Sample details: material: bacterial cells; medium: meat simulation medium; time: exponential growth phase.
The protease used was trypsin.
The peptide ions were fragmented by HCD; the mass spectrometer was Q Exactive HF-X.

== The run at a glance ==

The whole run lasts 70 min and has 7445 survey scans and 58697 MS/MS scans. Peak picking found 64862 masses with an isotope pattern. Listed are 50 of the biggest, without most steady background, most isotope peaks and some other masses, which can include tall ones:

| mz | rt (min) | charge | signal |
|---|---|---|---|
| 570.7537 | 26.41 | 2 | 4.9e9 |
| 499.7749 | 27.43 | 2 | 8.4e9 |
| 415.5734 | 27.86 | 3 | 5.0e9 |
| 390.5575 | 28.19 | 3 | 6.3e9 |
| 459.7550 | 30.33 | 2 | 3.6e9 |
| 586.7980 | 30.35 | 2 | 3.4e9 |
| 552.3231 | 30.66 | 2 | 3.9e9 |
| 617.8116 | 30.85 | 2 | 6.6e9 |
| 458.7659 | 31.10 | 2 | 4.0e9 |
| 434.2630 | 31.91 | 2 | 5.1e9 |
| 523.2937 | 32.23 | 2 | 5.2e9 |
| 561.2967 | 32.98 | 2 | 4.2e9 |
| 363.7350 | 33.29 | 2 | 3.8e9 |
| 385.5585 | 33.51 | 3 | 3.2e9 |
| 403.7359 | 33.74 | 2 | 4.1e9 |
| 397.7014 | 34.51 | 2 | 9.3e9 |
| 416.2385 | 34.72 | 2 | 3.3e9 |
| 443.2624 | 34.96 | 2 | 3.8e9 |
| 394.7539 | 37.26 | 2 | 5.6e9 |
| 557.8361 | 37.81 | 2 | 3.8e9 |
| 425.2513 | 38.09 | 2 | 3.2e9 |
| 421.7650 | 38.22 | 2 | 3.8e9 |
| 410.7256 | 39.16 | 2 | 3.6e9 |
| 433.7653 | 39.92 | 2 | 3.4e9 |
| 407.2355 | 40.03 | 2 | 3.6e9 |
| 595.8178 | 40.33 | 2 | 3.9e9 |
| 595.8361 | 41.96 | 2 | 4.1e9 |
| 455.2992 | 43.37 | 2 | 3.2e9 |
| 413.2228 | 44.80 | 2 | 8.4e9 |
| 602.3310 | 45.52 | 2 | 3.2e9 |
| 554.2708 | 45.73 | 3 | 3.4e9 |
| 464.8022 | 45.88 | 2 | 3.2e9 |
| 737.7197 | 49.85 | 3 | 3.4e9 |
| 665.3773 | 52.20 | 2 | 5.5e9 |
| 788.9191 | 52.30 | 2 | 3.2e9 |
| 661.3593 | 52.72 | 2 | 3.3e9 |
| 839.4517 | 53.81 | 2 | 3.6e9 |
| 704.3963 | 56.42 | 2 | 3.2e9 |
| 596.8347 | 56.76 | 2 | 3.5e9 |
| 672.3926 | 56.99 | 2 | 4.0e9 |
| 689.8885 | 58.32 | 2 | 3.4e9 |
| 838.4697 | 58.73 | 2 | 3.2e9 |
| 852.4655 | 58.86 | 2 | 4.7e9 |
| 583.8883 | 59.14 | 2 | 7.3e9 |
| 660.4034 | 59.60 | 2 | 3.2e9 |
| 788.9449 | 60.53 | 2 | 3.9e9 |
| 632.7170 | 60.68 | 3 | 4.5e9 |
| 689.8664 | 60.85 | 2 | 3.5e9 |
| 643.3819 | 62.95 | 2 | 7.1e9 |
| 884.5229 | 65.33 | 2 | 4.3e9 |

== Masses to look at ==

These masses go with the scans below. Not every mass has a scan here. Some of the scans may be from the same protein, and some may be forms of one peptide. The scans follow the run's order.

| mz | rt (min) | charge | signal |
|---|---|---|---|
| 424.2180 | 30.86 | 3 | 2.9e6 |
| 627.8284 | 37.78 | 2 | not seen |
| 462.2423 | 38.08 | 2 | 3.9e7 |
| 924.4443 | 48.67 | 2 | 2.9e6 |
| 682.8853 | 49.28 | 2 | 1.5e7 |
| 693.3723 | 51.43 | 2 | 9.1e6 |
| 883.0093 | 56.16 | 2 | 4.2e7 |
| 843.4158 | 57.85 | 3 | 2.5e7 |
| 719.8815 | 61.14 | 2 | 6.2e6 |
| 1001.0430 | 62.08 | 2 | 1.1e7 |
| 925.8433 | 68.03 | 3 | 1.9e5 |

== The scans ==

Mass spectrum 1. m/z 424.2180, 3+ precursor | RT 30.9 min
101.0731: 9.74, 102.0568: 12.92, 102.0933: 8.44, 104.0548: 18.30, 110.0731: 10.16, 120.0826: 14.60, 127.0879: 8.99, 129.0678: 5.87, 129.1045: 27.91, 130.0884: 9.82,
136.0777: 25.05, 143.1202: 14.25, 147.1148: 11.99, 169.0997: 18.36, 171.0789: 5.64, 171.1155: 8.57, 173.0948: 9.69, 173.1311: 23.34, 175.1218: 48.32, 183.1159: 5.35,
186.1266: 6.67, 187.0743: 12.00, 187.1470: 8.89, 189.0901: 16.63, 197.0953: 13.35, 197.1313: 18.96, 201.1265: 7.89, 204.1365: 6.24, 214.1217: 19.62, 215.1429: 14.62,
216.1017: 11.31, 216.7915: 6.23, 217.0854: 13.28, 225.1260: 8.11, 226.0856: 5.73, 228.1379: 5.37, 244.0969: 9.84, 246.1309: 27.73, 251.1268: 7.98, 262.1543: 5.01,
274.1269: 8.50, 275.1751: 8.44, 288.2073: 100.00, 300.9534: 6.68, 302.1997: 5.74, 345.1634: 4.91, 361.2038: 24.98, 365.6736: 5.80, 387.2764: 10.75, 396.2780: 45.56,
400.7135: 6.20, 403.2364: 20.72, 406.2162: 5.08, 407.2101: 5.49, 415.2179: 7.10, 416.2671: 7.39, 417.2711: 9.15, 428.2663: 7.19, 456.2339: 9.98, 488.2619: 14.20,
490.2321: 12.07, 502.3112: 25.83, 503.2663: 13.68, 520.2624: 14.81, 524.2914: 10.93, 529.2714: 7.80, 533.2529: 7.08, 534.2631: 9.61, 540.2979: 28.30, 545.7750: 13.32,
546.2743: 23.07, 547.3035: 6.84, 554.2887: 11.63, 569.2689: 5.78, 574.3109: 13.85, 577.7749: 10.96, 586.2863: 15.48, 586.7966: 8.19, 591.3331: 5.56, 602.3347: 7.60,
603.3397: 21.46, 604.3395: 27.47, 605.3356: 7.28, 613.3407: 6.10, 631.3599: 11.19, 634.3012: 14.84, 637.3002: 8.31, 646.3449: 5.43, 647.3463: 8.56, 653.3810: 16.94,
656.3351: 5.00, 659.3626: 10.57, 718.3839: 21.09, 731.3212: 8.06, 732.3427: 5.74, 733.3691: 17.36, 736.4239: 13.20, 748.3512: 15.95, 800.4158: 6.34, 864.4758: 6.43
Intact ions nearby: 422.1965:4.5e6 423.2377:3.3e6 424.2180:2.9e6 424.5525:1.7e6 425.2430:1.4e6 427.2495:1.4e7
Assignments: 101.0731: Q immonium, 102.0568: E immonium, 104.0548: M immonium, 110.0731: H immonium, 175.1218: y1, 186.1266: a2, 197.0953: b2-NH3, 214.1217: b2, 288.2073: y2, 400.7135: y6++, 403.2364: y3, 456.2339: y7-NH3++, 520.2624: y8-H2O++, 529.2714: y8++, 540.2979: y4, 554.2887: y9-CH4SO++, 577.7749: y9-NH3++, 586.2863: y9++, 653.3810: y5, 736.4239: y6-CH4SO, 800.4158: y6, 864.4758: y7-CH4SO
Best candidate: VNEQM[+15.9949]LHDLR
Certainty: 0.99
Runners-up: none in contention
Source protein: Probable butyrate kinase (buk, A0A1D2L7A5)

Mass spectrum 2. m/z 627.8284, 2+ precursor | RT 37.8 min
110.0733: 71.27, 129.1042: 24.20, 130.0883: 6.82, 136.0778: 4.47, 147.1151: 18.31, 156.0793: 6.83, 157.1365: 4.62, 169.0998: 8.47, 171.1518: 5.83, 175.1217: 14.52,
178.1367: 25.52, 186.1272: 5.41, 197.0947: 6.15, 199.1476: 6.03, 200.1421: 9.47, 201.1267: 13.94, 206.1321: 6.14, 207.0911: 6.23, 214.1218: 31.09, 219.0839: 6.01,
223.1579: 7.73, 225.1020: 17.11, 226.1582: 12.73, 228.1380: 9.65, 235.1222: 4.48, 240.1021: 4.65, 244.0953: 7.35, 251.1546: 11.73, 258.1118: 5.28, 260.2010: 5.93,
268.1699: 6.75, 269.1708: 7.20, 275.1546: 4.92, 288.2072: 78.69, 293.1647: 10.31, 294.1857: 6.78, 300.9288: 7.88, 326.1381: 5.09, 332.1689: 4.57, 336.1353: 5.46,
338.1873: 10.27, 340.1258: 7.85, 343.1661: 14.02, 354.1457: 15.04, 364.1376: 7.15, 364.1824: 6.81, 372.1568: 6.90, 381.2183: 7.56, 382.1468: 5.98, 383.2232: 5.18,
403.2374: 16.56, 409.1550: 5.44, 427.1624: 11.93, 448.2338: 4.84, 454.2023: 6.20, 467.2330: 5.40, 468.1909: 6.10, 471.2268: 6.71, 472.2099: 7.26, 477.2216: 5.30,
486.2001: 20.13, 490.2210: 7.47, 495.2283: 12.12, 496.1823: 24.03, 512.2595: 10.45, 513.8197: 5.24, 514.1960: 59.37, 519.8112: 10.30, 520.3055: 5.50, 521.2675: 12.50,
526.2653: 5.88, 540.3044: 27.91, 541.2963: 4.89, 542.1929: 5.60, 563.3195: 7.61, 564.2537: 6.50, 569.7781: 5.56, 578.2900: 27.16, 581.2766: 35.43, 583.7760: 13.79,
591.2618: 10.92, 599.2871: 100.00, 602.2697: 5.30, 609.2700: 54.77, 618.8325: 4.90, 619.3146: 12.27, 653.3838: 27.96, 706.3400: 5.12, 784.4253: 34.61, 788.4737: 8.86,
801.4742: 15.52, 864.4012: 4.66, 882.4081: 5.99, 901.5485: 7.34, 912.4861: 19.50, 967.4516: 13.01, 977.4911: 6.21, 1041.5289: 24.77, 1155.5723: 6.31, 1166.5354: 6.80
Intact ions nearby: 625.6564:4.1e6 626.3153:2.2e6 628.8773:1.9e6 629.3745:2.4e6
Against scan 1, the neutral mass is about 15.99 Da lighter. Shared peaks include that scan's b2, y1, y2, y3 and y5. Shifted by that mass, divided by the ion's charge: that scan's y6 to 784.4253, y8++ to 521.2675, y9++ to 578.2900.
Assignments: 110.0733: H immonium, 175.1217: y1, 186.1272: a2, 197.0947: b2-NH3, 214.1218: b2, 288.2072: y2, 326.1381: b3-NH3, 343.1661: b3, 372.1568: NEQ internal, 403.2374: y3, 448.2338: y7-NH3++, 454.2023: b4-NH3, 471.2268: b4, 512.2595: y8-H2O++, 521.2675: y8++, 569.7781: y9-NH3++, 578.2900: y9++, 602.2697: b5, 619.3146: p-NH3++, 653.3838: y5, 784.4253: y6, 912.4861: y7, 967.4516: b8, 1041.5289: y8, 1155.5723: y9
Best candidate: VNEQMLHDLR
Certainty: 0.99
Runners-up: none in contention
Source protein: Probable butyrate kinase (buk, A0A1D2L7A5)
Probably mixed in: SEHLTAENIIK (2+), giving 147.1151: y1, 260.2010: y2, 354.1457: b3, 467.2330: b4, 882.4081: b8, 901.5485: y8

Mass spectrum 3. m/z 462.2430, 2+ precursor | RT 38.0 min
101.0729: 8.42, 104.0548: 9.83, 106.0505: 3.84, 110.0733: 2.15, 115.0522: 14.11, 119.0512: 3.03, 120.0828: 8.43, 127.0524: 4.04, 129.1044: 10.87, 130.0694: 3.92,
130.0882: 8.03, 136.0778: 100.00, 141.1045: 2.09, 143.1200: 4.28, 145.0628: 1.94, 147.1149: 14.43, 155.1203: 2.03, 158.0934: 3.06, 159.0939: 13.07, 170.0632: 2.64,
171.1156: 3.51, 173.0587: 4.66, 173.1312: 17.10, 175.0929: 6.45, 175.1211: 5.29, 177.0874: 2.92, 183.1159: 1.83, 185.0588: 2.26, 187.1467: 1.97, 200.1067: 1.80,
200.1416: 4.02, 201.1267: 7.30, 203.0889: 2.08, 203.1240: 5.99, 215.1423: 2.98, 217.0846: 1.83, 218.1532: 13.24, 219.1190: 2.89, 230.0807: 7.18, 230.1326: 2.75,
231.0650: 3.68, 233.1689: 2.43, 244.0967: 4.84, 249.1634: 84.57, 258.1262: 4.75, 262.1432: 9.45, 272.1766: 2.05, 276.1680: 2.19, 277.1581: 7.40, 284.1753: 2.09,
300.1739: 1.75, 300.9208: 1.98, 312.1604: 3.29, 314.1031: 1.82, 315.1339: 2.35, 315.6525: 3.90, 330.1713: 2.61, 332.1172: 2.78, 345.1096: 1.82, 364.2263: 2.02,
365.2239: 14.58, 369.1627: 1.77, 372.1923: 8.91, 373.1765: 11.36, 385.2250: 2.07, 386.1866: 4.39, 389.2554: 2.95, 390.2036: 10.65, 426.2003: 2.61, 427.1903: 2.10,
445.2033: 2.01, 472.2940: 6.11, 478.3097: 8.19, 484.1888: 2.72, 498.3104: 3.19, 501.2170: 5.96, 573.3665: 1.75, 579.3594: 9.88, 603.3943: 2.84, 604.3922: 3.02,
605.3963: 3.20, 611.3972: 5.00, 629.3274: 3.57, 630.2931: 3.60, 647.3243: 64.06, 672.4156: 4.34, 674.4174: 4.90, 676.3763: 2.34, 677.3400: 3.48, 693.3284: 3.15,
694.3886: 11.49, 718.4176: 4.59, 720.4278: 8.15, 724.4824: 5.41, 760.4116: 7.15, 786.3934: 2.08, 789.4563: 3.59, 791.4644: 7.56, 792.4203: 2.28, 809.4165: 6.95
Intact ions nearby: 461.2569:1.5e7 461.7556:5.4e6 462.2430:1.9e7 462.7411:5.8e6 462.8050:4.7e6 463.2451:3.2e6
Assignments: 101.0729: Q immonium, 129.1044: y1-H2O, 130.0882: y1-NH3, 136.0778: Y immonium, 147.1149: y1, 159.0939: W immonium, 200.1067: AQ internal, 230.1326: WA-CO internal, 244.0967: QD internal, 249.1634: a2, 258.1262: WA internal, 262.1432: y2, 277.1581: b2, 300.1739: IW internal, 315.1339: AQD internal, 315.6525: y5-NH3++, 372.1923: y3-H2O, 373.1765: y3-NH3, 386.1866: WAQ internal, 390.2036: y3, 501.2170: WAQD internal, 630.2931: y5-NH3, 647.3243: y5, 760.4116: y6
Best candidate: YIWAQDK
Certainty: 0.75
Runners-up: none in contention
Source protein: Dihydrofolate reductase (dfrA, A0A1D2KV79), if the peptide is right
Probably mixed in: GGDDTLFAK (2+), giving 115.0522: b2, 218.1532: y2, 230.0807: b3, 345.1096: b4, 365.2239: y3, 478.3097: y4, 579.3594: y5, 694.3886: y6, 809.4165: y7

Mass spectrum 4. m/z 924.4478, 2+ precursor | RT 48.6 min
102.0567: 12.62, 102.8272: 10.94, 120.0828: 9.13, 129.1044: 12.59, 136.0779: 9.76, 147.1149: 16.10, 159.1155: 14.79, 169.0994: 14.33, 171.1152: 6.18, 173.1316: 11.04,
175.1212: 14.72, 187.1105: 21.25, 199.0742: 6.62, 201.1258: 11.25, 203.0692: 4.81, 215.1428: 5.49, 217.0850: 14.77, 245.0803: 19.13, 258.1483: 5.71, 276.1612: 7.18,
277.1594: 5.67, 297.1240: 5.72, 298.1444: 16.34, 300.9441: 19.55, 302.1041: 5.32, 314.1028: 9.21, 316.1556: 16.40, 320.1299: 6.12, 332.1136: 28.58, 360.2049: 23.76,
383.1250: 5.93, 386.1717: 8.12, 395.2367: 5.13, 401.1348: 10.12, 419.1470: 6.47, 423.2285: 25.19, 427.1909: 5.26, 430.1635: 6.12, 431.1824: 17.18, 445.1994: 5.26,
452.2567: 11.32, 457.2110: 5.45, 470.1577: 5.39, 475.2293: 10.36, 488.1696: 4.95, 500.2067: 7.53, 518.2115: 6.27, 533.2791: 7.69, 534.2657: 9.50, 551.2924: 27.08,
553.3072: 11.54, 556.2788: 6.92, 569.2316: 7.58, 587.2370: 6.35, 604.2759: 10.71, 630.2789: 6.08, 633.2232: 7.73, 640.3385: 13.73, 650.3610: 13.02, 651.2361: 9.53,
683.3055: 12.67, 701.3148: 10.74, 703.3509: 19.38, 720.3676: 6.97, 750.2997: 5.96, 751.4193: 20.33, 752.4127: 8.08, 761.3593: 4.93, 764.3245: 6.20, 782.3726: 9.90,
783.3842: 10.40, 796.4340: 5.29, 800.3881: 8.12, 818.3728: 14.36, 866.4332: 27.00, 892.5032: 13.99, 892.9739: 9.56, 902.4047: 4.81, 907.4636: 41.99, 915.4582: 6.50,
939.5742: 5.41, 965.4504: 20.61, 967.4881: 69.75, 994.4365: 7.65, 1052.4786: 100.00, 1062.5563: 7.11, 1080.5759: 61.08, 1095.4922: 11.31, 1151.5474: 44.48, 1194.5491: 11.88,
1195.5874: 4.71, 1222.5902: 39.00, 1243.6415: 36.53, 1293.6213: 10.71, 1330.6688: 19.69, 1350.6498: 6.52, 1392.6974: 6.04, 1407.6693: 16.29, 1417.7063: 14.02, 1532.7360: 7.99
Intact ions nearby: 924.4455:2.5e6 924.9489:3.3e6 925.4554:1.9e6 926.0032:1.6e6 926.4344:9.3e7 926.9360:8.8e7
Assignments: 102.0567: E immonium, 120.0828: F immonium, 129.1044: y1-H2O, 136.0779: Y immonium, 147.1149: y1, 159.1155: a2, 169.0994: b2-H2O, 187.1105: b2, 258.1483: y2-H2O, 276.1612: y2, 298.1444: b3-H2O, 314.1028: SED-H2O internal, 316.1556: b3, 332.1136: SED internal, 419.1470: SEDS internal, 423.2285: y3, 431.1824: b4, 500.2067: b5-H2O, 518.2115: b5, 533.2791: y4-H2O, 534.2657: y4-NH3, 551.2924: y4, 587.2370: b6-H2O, 650.3610: y5, 750.2997: b7-H2O, 866.4332: y7, 967.4881: y8, 1062.5563: y9-H2O, 1080.5759: y9, 1243.6415: y10, 1330.6688: y11, 1417.7063: y12, 1532.7360: y13
Best candidate: VSEDSSYLTDTVQFEK
Certainty: 0.99
Runners-up: none in contention
Source protein: Lipocalin-like domain-containing protein (BTBSAS_20212, A0A2X0S6I7)

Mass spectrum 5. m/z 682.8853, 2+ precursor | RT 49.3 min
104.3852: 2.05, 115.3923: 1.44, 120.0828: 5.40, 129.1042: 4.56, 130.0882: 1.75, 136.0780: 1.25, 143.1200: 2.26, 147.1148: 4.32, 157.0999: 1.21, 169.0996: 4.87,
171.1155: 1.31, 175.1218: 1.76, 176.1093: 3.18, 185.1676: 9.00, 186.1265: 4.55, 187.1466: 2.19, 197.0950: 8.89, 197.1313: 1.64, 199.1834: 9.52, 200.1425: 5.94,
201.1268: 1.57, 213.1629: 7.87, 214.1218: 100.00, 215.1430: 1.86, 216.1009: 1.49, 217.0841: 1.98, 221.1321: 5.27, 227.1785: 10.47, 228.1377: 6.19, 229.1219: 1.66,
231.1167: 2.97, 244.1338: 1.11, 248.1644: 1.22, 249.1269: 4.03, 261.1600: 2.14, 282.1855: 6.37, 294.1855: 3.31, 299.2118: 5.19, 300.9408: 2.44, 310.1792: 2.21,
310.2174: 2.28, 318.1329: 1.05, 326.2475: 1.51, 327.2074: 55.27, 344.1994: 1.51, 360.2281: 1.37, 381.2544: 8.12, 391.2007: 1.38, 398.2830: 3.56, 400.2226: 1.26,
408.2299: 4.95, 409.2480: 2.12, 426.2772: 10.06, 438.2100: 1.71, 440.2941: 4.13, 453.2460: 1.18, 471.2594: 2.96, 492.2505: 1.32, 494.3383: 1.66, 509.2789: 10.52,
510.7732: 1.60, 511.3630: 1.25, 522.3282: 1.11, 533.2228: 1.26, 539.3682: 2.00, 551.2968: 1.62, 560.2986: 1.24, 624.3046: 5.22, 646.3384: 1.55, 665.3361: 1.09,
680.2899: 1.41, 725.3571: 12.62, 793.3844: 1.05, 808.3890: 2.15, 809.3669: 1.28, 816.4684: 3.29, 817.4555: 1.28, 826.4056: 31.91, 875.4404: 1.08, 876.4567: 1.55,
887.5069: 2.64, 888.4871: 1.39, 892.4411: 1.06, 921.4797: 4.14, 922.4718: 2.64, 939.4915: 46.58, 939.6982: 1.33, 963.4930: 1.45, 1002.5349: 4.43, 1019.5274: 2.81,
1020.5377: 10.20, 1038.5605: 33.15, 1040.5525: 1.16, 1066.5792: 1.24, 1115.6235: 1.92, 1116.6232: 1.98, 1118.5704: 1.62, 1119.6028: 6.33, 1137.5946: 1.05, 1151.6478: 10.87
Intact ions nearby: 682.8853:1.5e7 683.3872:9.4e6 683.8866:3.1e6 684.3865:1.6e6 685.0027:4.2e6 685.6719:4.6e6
Assignments: 120.0828: F immonium, 129.1042: y1-H2O, 130.0882: y1-NH3, 147.1148: y1, 185.1676: IV-CO internal, 186.1265: a2, 187.1466: LT-CO internal, 197.0950: b2-NH3, 197.1313: LT-H2O internal, 200.1425: NI-CO internal, 213.1629: IV internal, 214.1218: b2, 215.1430: LT internal, 216.1009: TN internal, 217.0841: TD internal, 228.1377: NI internal, 294.1855: y2, 299.2118: a3, 310.1792: b3-NH3, 318.1329: TTD internal, 326.2475: IVL internal, 327.2074: b3, 391.2007: y3-NH3, 398.2830: a4, 408.2299: y3, 409.2480: b4-NH3, 426.2772: b4, 440.2941: NIVL internal, 492.2505: y4-NH3, 509.2789: y4, 539.3682: b5, 624.3046: y5, 725.3571: y6, 808.3890: y7-H2O, 826.4056: y7, 921.4797: y8-H2O, 922.4718: y8-NH3, 939.4915: y8, 1038.5605: y9, 1151.6478: y10
Best candidate: VNIVLTTDTNFK
Certainty: 0.99
Runners-up: none in contention
Source protein: Dihydrofolate reductase (dfrA, A0A1D2KV79)

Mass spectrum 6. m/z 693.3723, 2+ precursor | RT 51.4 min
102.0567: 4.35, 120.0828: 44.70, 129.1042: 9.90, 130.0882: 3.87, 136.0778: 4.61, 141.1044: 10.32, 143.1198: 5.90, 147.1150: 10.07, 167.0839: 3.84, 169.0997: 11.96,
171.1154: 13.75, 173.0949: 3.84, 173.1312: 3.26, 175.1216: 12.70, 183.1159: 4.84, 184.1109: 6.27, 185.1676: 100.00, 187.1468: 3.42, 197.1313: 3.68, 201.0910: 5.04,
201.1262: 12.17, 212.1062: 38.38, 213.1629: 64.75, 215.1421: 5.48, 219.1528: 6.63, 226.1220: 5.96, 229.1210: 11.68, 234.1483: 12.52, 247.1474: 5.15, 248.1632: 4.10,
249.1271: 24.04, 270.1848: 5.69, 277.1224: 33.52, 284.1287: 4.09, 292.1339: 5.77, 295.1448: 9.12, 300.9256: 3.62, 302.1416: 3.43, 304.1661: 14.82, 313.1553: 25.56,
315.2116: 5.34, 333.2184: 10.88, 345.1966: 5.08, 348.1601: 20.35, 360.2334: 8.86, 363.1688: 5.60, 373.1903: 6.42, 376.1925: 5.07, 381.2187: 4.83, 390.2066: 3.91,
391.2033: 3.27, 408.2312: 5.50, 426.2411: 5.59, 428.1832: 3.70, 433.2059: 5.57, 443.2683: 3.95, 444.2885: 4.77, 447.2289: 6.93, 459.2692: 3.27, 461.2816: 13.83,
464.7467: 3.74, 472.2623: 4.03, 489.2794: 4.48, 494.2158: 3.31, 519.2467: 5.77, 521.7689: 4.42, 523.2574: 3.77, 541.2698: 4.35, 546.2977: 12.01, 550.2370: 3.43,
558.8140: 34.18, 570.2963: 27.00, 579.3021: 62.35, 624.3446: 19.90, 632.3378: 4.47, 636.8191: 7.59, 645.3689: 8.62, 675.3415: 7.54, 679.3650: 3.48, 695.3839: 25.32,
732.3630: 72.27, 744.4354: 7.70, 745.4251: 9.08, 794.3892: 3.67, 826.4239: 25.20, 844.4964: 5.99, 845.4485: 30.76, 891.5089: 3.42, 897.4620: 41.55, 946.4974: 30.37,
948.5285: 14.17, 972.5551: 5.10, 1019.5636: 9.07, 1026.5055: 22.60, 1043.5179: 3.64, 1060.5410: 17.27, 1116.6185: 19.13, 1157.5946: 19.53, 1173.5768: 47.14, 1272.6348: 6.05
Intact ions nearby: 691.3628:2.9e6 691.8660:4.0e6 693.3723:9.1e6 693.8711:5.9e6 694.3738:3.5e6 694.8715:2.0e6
Assignments: 102.0567: E immonium, 120.0828: F immonium, 129.1042: y1-H2O, 130.0882: y1-NH3, 136.0778: Y immonium, 147.1150: y1, 185.1676: a2, 213.1629: b2, 234.1483: y2, 333.2184: y3, 348.1601: FEA internal, 360.2334: b3, 363.1688: AYQ internal, 376.1925: VFE internal, 391.2033: YQV internal, 443.2683: y4-H2O, 447.2289: VFEA internal, 461.2816: y4, 489.2794: b4, 494.2158: MAYQ internal, 624.3446: y5, 695.3839: y6, 826.4239: y7, 897.4620: y8, 1026.5055: y9, 1173.5768: y10
Best candidate: IVFEAMAYQVSK
Certainty: 0.99
Runners-up: none in contention
Source protein: Probable butyrate kinase (buk, A0A1D2L7A5)
Probably mixed in: GLVPAGFVSNPVTK (2+), giving 171.1154: b2, 248.1632: y2, 270.1848: b3, 444.2885: y4, 645.3689: y6, 744.4354: y7, 891.5089: y8, 948.5285: y9, 1019.5636: y10, 1116.6185: y11

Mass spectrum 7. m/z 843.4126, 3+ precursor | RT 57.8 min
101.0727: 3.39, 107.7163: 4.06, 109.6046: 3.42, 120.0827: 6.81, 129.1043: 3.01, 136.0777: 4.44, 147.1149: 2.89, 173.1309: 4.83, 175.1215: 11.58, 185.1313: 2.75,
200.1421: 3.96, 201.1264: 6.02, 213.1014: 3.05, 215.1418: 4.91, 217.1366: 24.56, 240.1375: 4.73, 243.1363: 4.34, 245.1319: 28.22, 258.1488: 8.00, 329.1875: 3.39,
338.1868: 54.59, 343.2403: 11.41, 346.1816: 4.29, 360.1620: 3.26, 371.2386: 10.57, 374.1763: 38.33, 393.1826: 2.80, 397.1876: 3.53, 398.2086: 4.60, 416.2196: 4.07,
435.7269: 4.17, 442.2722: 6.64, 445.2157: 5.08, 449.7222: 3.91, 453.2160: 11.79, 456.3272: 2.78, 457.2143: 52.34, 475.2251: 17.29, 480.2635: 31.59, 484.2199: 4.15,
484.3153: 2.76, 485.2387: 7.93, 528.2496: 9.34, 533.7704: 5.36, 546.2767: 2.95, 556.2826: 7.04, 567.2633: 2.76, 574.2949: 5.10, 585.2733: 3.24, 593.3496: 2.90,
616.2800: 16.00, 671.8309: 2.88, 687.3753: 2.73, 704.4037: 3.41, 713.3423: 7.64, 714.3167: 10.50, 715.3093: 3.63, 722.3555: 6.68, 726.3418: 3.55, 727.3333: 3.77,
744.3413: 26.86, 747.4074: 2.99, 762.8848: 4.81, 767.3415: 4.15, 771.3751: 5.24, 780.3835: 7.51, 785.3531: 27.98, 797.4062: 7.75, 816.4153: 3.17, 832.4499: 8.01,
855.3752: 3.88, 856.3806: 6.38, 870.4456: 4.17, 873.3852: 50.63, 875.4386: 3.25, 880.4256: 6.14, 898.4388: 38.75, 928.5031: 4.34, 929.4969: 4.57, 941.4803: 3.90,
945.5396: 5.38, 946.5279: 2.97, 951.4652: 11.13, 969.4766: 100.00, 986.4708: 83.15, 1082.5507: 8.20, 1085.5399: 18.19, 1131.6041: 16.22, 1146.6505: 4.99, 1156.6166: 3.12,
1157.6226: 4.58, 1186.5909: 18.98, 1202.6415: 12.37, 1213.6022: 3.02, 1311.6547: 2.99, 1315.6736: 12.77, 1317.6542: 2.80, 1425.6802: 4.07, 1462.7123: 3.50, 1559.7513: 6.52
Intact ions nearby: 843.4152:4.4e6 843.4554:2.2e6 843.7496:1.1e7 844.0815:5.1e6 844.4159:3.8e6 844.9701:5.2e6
Assignments: 101.0727: Q immonium, 120.0827: F immonium, 136.0777: Y immonium, 175.1215: y1, 185.1313: AL internal, 215.1418: IE-CO internal, 217.1366: PF-CO internal, 243.1363: IE internal, 245.1319: PF internal, 338.1868: y2, 374.1763: PFE internal, 393.1826: b8++, 397.1876: b4, 445.2157: APFE internal, 449.7222: b9++, 453.2160: y3, 475.2251: PFET internal, 484.2199: b5, 485.2387: b10++, 533.7704: b11++, 567.2633: b6-H2O, 574.2949: PFETV internal, 585.2733: b6, 616.2800: y4, 671.8309: b13++, 713.3423: b14-H2O++, 714.3167: b7, 722.3555: b14++, 744.3413: y5, 762.8848: b15-H2O++, 767.3415: b8-H2O, 771.3751: y12-H2O++, 780.3835: y12++, 785.3531: b8, 855.3752: y6-H2O, 870.4456: a9, 873.3852: y6, 880.4256: b9-H2O, 898.4388: b9, 941.4803: a10, 951.4652: b10-H2O, 969.4766: b10, 986.4708: y7, 1085.5399: y8, 1186.5909: y9, 1213.6022: b12, 1425.6802: b14-H2O, 1462.7123: y11, 1559.7513: y12
Best candidate: TASHSTEALAPFETVIEQYDYR
Certainty: 0.99
Runners-up: none in contention
Source protein: Probable butyrate kinase (buk, A0A1D2L7A5)
Probably mixed in: LSGILAGELGEDVTLAK (2+), giving 147.1149: y1, 201.1264: b2, 258.1488: b3, 832.4499: y8, 945.5396: y9, 1131.6041: y11, 1202.6415: y12

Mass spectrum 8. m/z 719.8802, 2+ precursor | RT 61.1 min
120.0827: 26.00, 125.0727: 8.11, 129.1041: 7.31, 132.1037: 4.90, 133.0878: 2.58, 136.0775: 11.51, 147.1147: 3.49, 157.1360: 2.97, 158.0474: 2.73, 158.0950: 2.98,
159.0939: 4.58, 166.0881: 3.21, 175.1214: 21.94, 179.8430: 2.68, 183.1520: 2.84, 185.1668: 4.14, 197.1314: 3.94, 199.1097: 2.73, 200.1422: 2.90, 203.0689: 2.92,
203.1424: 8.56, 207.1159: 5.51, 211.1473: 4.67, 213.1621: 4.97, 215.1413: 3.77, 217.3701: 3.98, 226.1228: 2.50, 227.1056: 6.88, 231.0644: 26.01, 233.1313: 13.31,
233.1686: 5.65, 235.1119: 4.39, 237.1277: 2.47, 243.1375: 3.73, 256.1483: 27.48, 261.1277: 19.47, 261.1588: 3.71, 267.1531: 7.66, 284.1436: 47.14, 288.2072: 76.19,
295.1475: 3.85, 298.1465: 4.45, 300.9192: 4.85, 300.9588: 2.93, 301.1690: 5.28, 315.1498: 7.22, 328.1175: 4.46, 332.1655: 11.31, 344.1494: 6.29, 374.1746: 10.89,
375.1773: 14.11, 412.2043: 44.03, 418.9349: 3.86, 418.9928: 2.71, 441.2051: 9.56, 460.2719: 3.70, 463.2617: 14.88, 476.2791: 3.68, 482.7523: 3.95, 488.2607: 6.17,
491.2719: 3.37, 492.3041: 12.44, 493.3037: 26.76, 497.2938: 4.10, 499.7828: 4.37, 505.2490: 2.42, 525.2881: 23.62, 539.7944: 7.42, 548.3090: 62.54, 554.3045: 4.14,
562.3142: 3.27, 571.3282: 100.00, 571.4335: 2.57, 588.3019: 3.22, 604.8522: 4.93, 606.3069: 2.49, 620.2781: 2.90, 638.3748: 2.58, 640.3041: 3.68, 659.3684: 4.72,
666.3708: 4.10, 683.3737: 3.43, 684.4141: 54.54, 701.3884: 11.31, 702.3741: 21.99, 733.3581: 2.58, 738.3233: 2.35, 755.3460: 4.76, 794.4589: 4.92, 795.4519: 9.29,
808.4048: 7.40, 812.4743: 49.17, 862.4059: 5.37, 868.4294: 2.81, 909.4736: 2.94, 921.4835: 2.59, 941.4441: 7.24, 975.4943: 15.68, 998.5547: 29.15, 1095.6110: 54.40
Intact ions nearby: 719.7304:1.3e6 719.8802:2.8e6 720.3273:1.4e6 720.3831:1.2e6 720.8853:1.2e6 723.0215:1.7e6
Assignments: 158.0950: y1-NH3, 159.0939: W immonium, 175.1214: y1, 183.1520: LP-CO internal, 203.0689: a2, 211.1473: LP internal, 231.0644: b2, 256.1483: PW-CO internal, 284.1436: PW internal, 288.2072: y2, 315.1498: WQ internal, 344.1494: b3, 412.2043: PWQ internal, 441.2051: b4, 491.2719: y8-NH3++, 499.7828: y8++, 525.2881: LPWQ internal, 539.7944: y9-NH3++, 548.3090: y9++, 554.3045: y5-NH3, 571.3282: y5, 604.8522: y10++, 684.4141: y6, 738.3233: b6-NH3, 755.3460: b6, 794.4589: y7-H2O, 795.4519: y7-NH3, 812.4743: y7, 868.4294: b7, 998.5547: y8, 1095.6110: y9
Best candidate: N[+0.9840]DLPWQLPADLR
Certainty: 0.98
Runners-up: none in contention
Source protein: Dihydrofolate reductase (dfrA, A0A1D2KV79)

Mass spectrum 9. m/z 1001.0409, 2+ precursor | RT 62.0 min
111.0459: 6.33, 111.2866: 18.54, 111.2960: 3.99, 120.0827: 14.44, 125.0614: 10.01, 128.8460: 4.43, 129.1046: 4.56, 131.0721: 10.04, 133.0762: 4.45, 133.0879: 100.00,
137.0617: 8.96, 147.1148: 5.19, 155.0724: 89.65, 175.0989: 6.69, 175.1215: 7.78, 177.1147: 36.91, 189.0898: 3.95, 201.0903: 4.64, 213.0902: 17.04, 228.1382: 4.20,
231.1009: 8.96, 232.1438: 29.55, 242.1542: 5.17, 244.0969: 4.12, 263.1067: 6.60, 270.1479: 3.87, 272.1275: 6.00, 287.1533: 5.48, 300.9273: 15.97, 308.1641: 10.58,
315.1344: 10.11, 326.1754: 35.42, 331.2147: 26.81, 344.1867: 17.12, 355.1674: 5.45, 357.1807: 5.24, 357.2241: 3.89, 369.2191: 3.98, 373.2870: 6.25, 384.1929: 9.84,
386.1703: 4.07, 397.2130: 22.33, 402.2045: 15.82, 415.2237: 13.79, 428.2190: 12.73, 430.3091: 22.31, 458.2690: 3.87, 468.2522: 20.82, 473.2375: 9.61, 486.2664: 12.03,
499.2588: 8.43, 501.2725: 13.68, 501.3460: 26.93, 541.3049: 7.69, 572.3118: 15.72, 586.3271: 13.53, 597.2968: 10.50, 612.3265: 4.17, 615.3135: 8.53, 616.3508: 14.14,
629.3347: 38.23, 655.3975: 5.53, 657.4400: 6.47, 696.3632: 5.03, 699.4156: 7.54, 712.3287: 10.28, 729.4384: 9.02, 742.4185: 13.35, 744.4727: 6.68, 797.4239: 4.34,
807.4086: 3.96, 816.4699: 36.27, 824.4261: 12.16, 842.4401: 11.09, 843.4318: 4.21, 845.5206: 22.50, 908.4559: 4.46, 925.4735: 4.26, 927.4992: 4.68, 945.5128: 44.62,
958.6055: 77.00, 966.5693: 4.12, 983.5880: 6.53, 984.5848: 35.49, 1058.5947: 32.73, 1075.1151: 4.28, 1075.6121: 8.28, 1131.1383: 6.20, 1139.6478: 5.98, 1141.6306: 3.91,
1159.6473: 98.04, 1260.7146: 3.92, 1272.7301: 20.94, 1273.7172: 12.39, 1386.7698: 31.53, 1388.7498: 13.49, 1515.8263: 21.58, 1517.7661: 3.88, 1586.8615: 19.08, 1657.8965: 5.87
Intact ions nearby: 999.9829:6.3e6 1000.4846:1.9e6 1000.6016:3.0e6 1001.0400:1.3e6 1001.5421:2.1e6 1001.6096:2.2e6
Assignments: 175.1215: y1, 213.0902: b2-H2O, 231.1009: b2, 232.1438: y2, 272.1275: AAE internal, 315.1344: AEN internal, 326.1754: b3-H2O, 331.2147: y3, 344.1867: b3, 357.1807: ENI internal, 386.1703: AAEN internal, 397.2130: b4-H2O, 415.2237: b4, 428.2190: AENI internal, 458.2690: a5, 468.2522: b5-H2O, 486.2664: b5, 597.2968: b6-H2O, 615.3135: b6, 616.3508: y6, 712.3287: b7-NH3, 729.4384: y7, 816.4699: y8, 824.4261: b8-H2O, 842.4401: b8, 925.4735: b9-H2O, 927.4992: y9-H2O, 945.5128: y9, 1058.5947: y10, 1141.6306: y11-H2O, 1159.6473: y11, 1272.7301: y12, 1386.7698: y13, 1515.8263: y14, 1586.8615: y15, 1657.8965: y16
Best candidate: ETLAAENITLESLDAVVGR
Certainty: 0.99
Runners-up: none in contention
Source protein: Probable butyrate kinase (buk, A0A1D2L7A5)

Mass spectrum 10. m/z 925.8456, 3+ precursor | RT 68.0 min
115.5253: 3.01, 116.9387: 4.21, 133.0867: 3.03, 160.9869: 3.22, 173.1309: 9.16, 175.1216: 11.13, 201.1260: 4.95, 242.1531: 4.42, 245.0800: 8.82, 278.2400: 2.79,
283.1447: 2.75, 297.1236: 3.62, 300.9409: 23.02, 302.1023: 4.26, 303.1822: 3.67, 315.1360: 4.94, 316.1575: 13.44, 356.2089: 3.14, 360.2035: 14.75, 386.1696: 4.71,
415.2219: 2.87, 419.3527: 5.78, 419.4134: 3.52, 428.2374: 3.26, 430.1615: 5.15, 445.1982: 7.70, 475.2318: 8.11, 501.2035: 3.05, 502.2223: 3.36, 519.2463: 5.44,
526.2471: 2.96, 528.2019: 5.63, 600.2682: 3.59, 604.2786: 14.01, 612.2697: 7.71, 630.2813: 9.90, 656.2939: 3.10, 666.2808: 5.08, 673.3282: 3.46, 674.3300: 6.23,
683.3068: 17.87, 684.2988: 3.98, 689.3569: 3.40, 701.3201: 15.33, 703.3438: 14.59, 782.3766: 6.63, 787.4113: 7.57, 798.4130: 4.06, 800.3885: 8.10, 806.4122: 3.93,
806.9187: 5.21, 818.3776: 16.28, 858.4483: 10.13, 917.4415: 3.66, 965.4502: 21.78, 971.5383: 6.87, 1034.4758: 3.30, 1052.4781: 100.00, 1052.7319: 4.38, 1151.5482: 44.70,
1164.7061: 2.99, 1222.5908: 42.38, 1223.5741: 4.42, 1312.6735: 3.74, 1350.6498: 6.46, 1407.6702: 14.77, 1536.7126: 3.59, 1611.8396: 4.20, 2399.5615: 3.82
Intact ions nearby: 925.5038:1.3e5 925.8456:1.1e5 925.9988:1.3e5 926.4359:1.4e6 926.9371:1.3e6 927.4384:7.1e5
Assignments: 175.1216: y1, 242.1531: b2, 303.1822: y2, 356.2089: y3-H2O, 428.2374: b3, 674.3300: y6, 787.4113: y7, 806.4122: y15++, 806.9187: y15++ isotope, 858.4483: y8, 971.5383: y9, 1611.8396: y15
Best candidate: IQWIAPVILEPGEDELLALNEGAQR isolated at M+1
Certainty: 0.90
Runners-up: none in contention
Source protein: Probable butyrate kinase (buk, A0A1D2L7A5)

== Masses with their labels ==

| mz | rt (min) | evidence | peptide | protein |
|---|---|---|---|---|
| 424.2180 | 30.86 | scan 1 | VNEQM[+15.9949]LHDLR | buk |
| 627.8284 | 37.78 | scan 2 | VNEQMLHDLR | buk |
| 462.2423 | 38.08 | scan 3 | YIWAQDK (uncertain) | dfrA, if the peptide is right |
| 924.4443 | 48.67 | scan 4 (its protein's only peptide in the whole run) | VSEDSSYLTDTVQFEK | Lipocalin-like domain-containing protein (A0A2X0S6I7) (rests on one peptide) |
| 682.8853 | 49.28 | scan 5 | VNIVLTTDTNFK | dfrA |
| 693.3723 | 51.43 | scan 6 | IVFEAMAYQVSK | buk |
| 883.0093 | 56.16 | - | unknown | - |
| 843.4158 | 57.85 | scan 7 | TASHSTEALAPFETVIEQYDYR | buk |
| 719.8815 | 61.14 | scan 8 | N[+0.9840]DLPWQLPADLR | dfrA |
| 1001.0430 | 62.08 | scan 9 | ETLAAENITLESLDAVVGR | buk |
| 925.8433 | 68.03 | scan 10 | IQWIAPVILEPGEDELLALNEGAQR isolated at M+1 | buk |

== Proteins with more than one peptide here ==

- Scans 1, 2, 6, 7, 9 and 10: 5 peptides of Probable butyrate kinase (buk, A0A1D2L7A5). These scans cover residues 30-51, 57-75, 89-98, 273-284 and 320-344 of its 363 residues.
- Scans 5 and 8: 2 peptides of Dihydrofolate reductase (dfrA, A0A1D2KV79). These scans cover residues 18-29 and 58-69 of its 161 residues. Scan 3 may belong here too.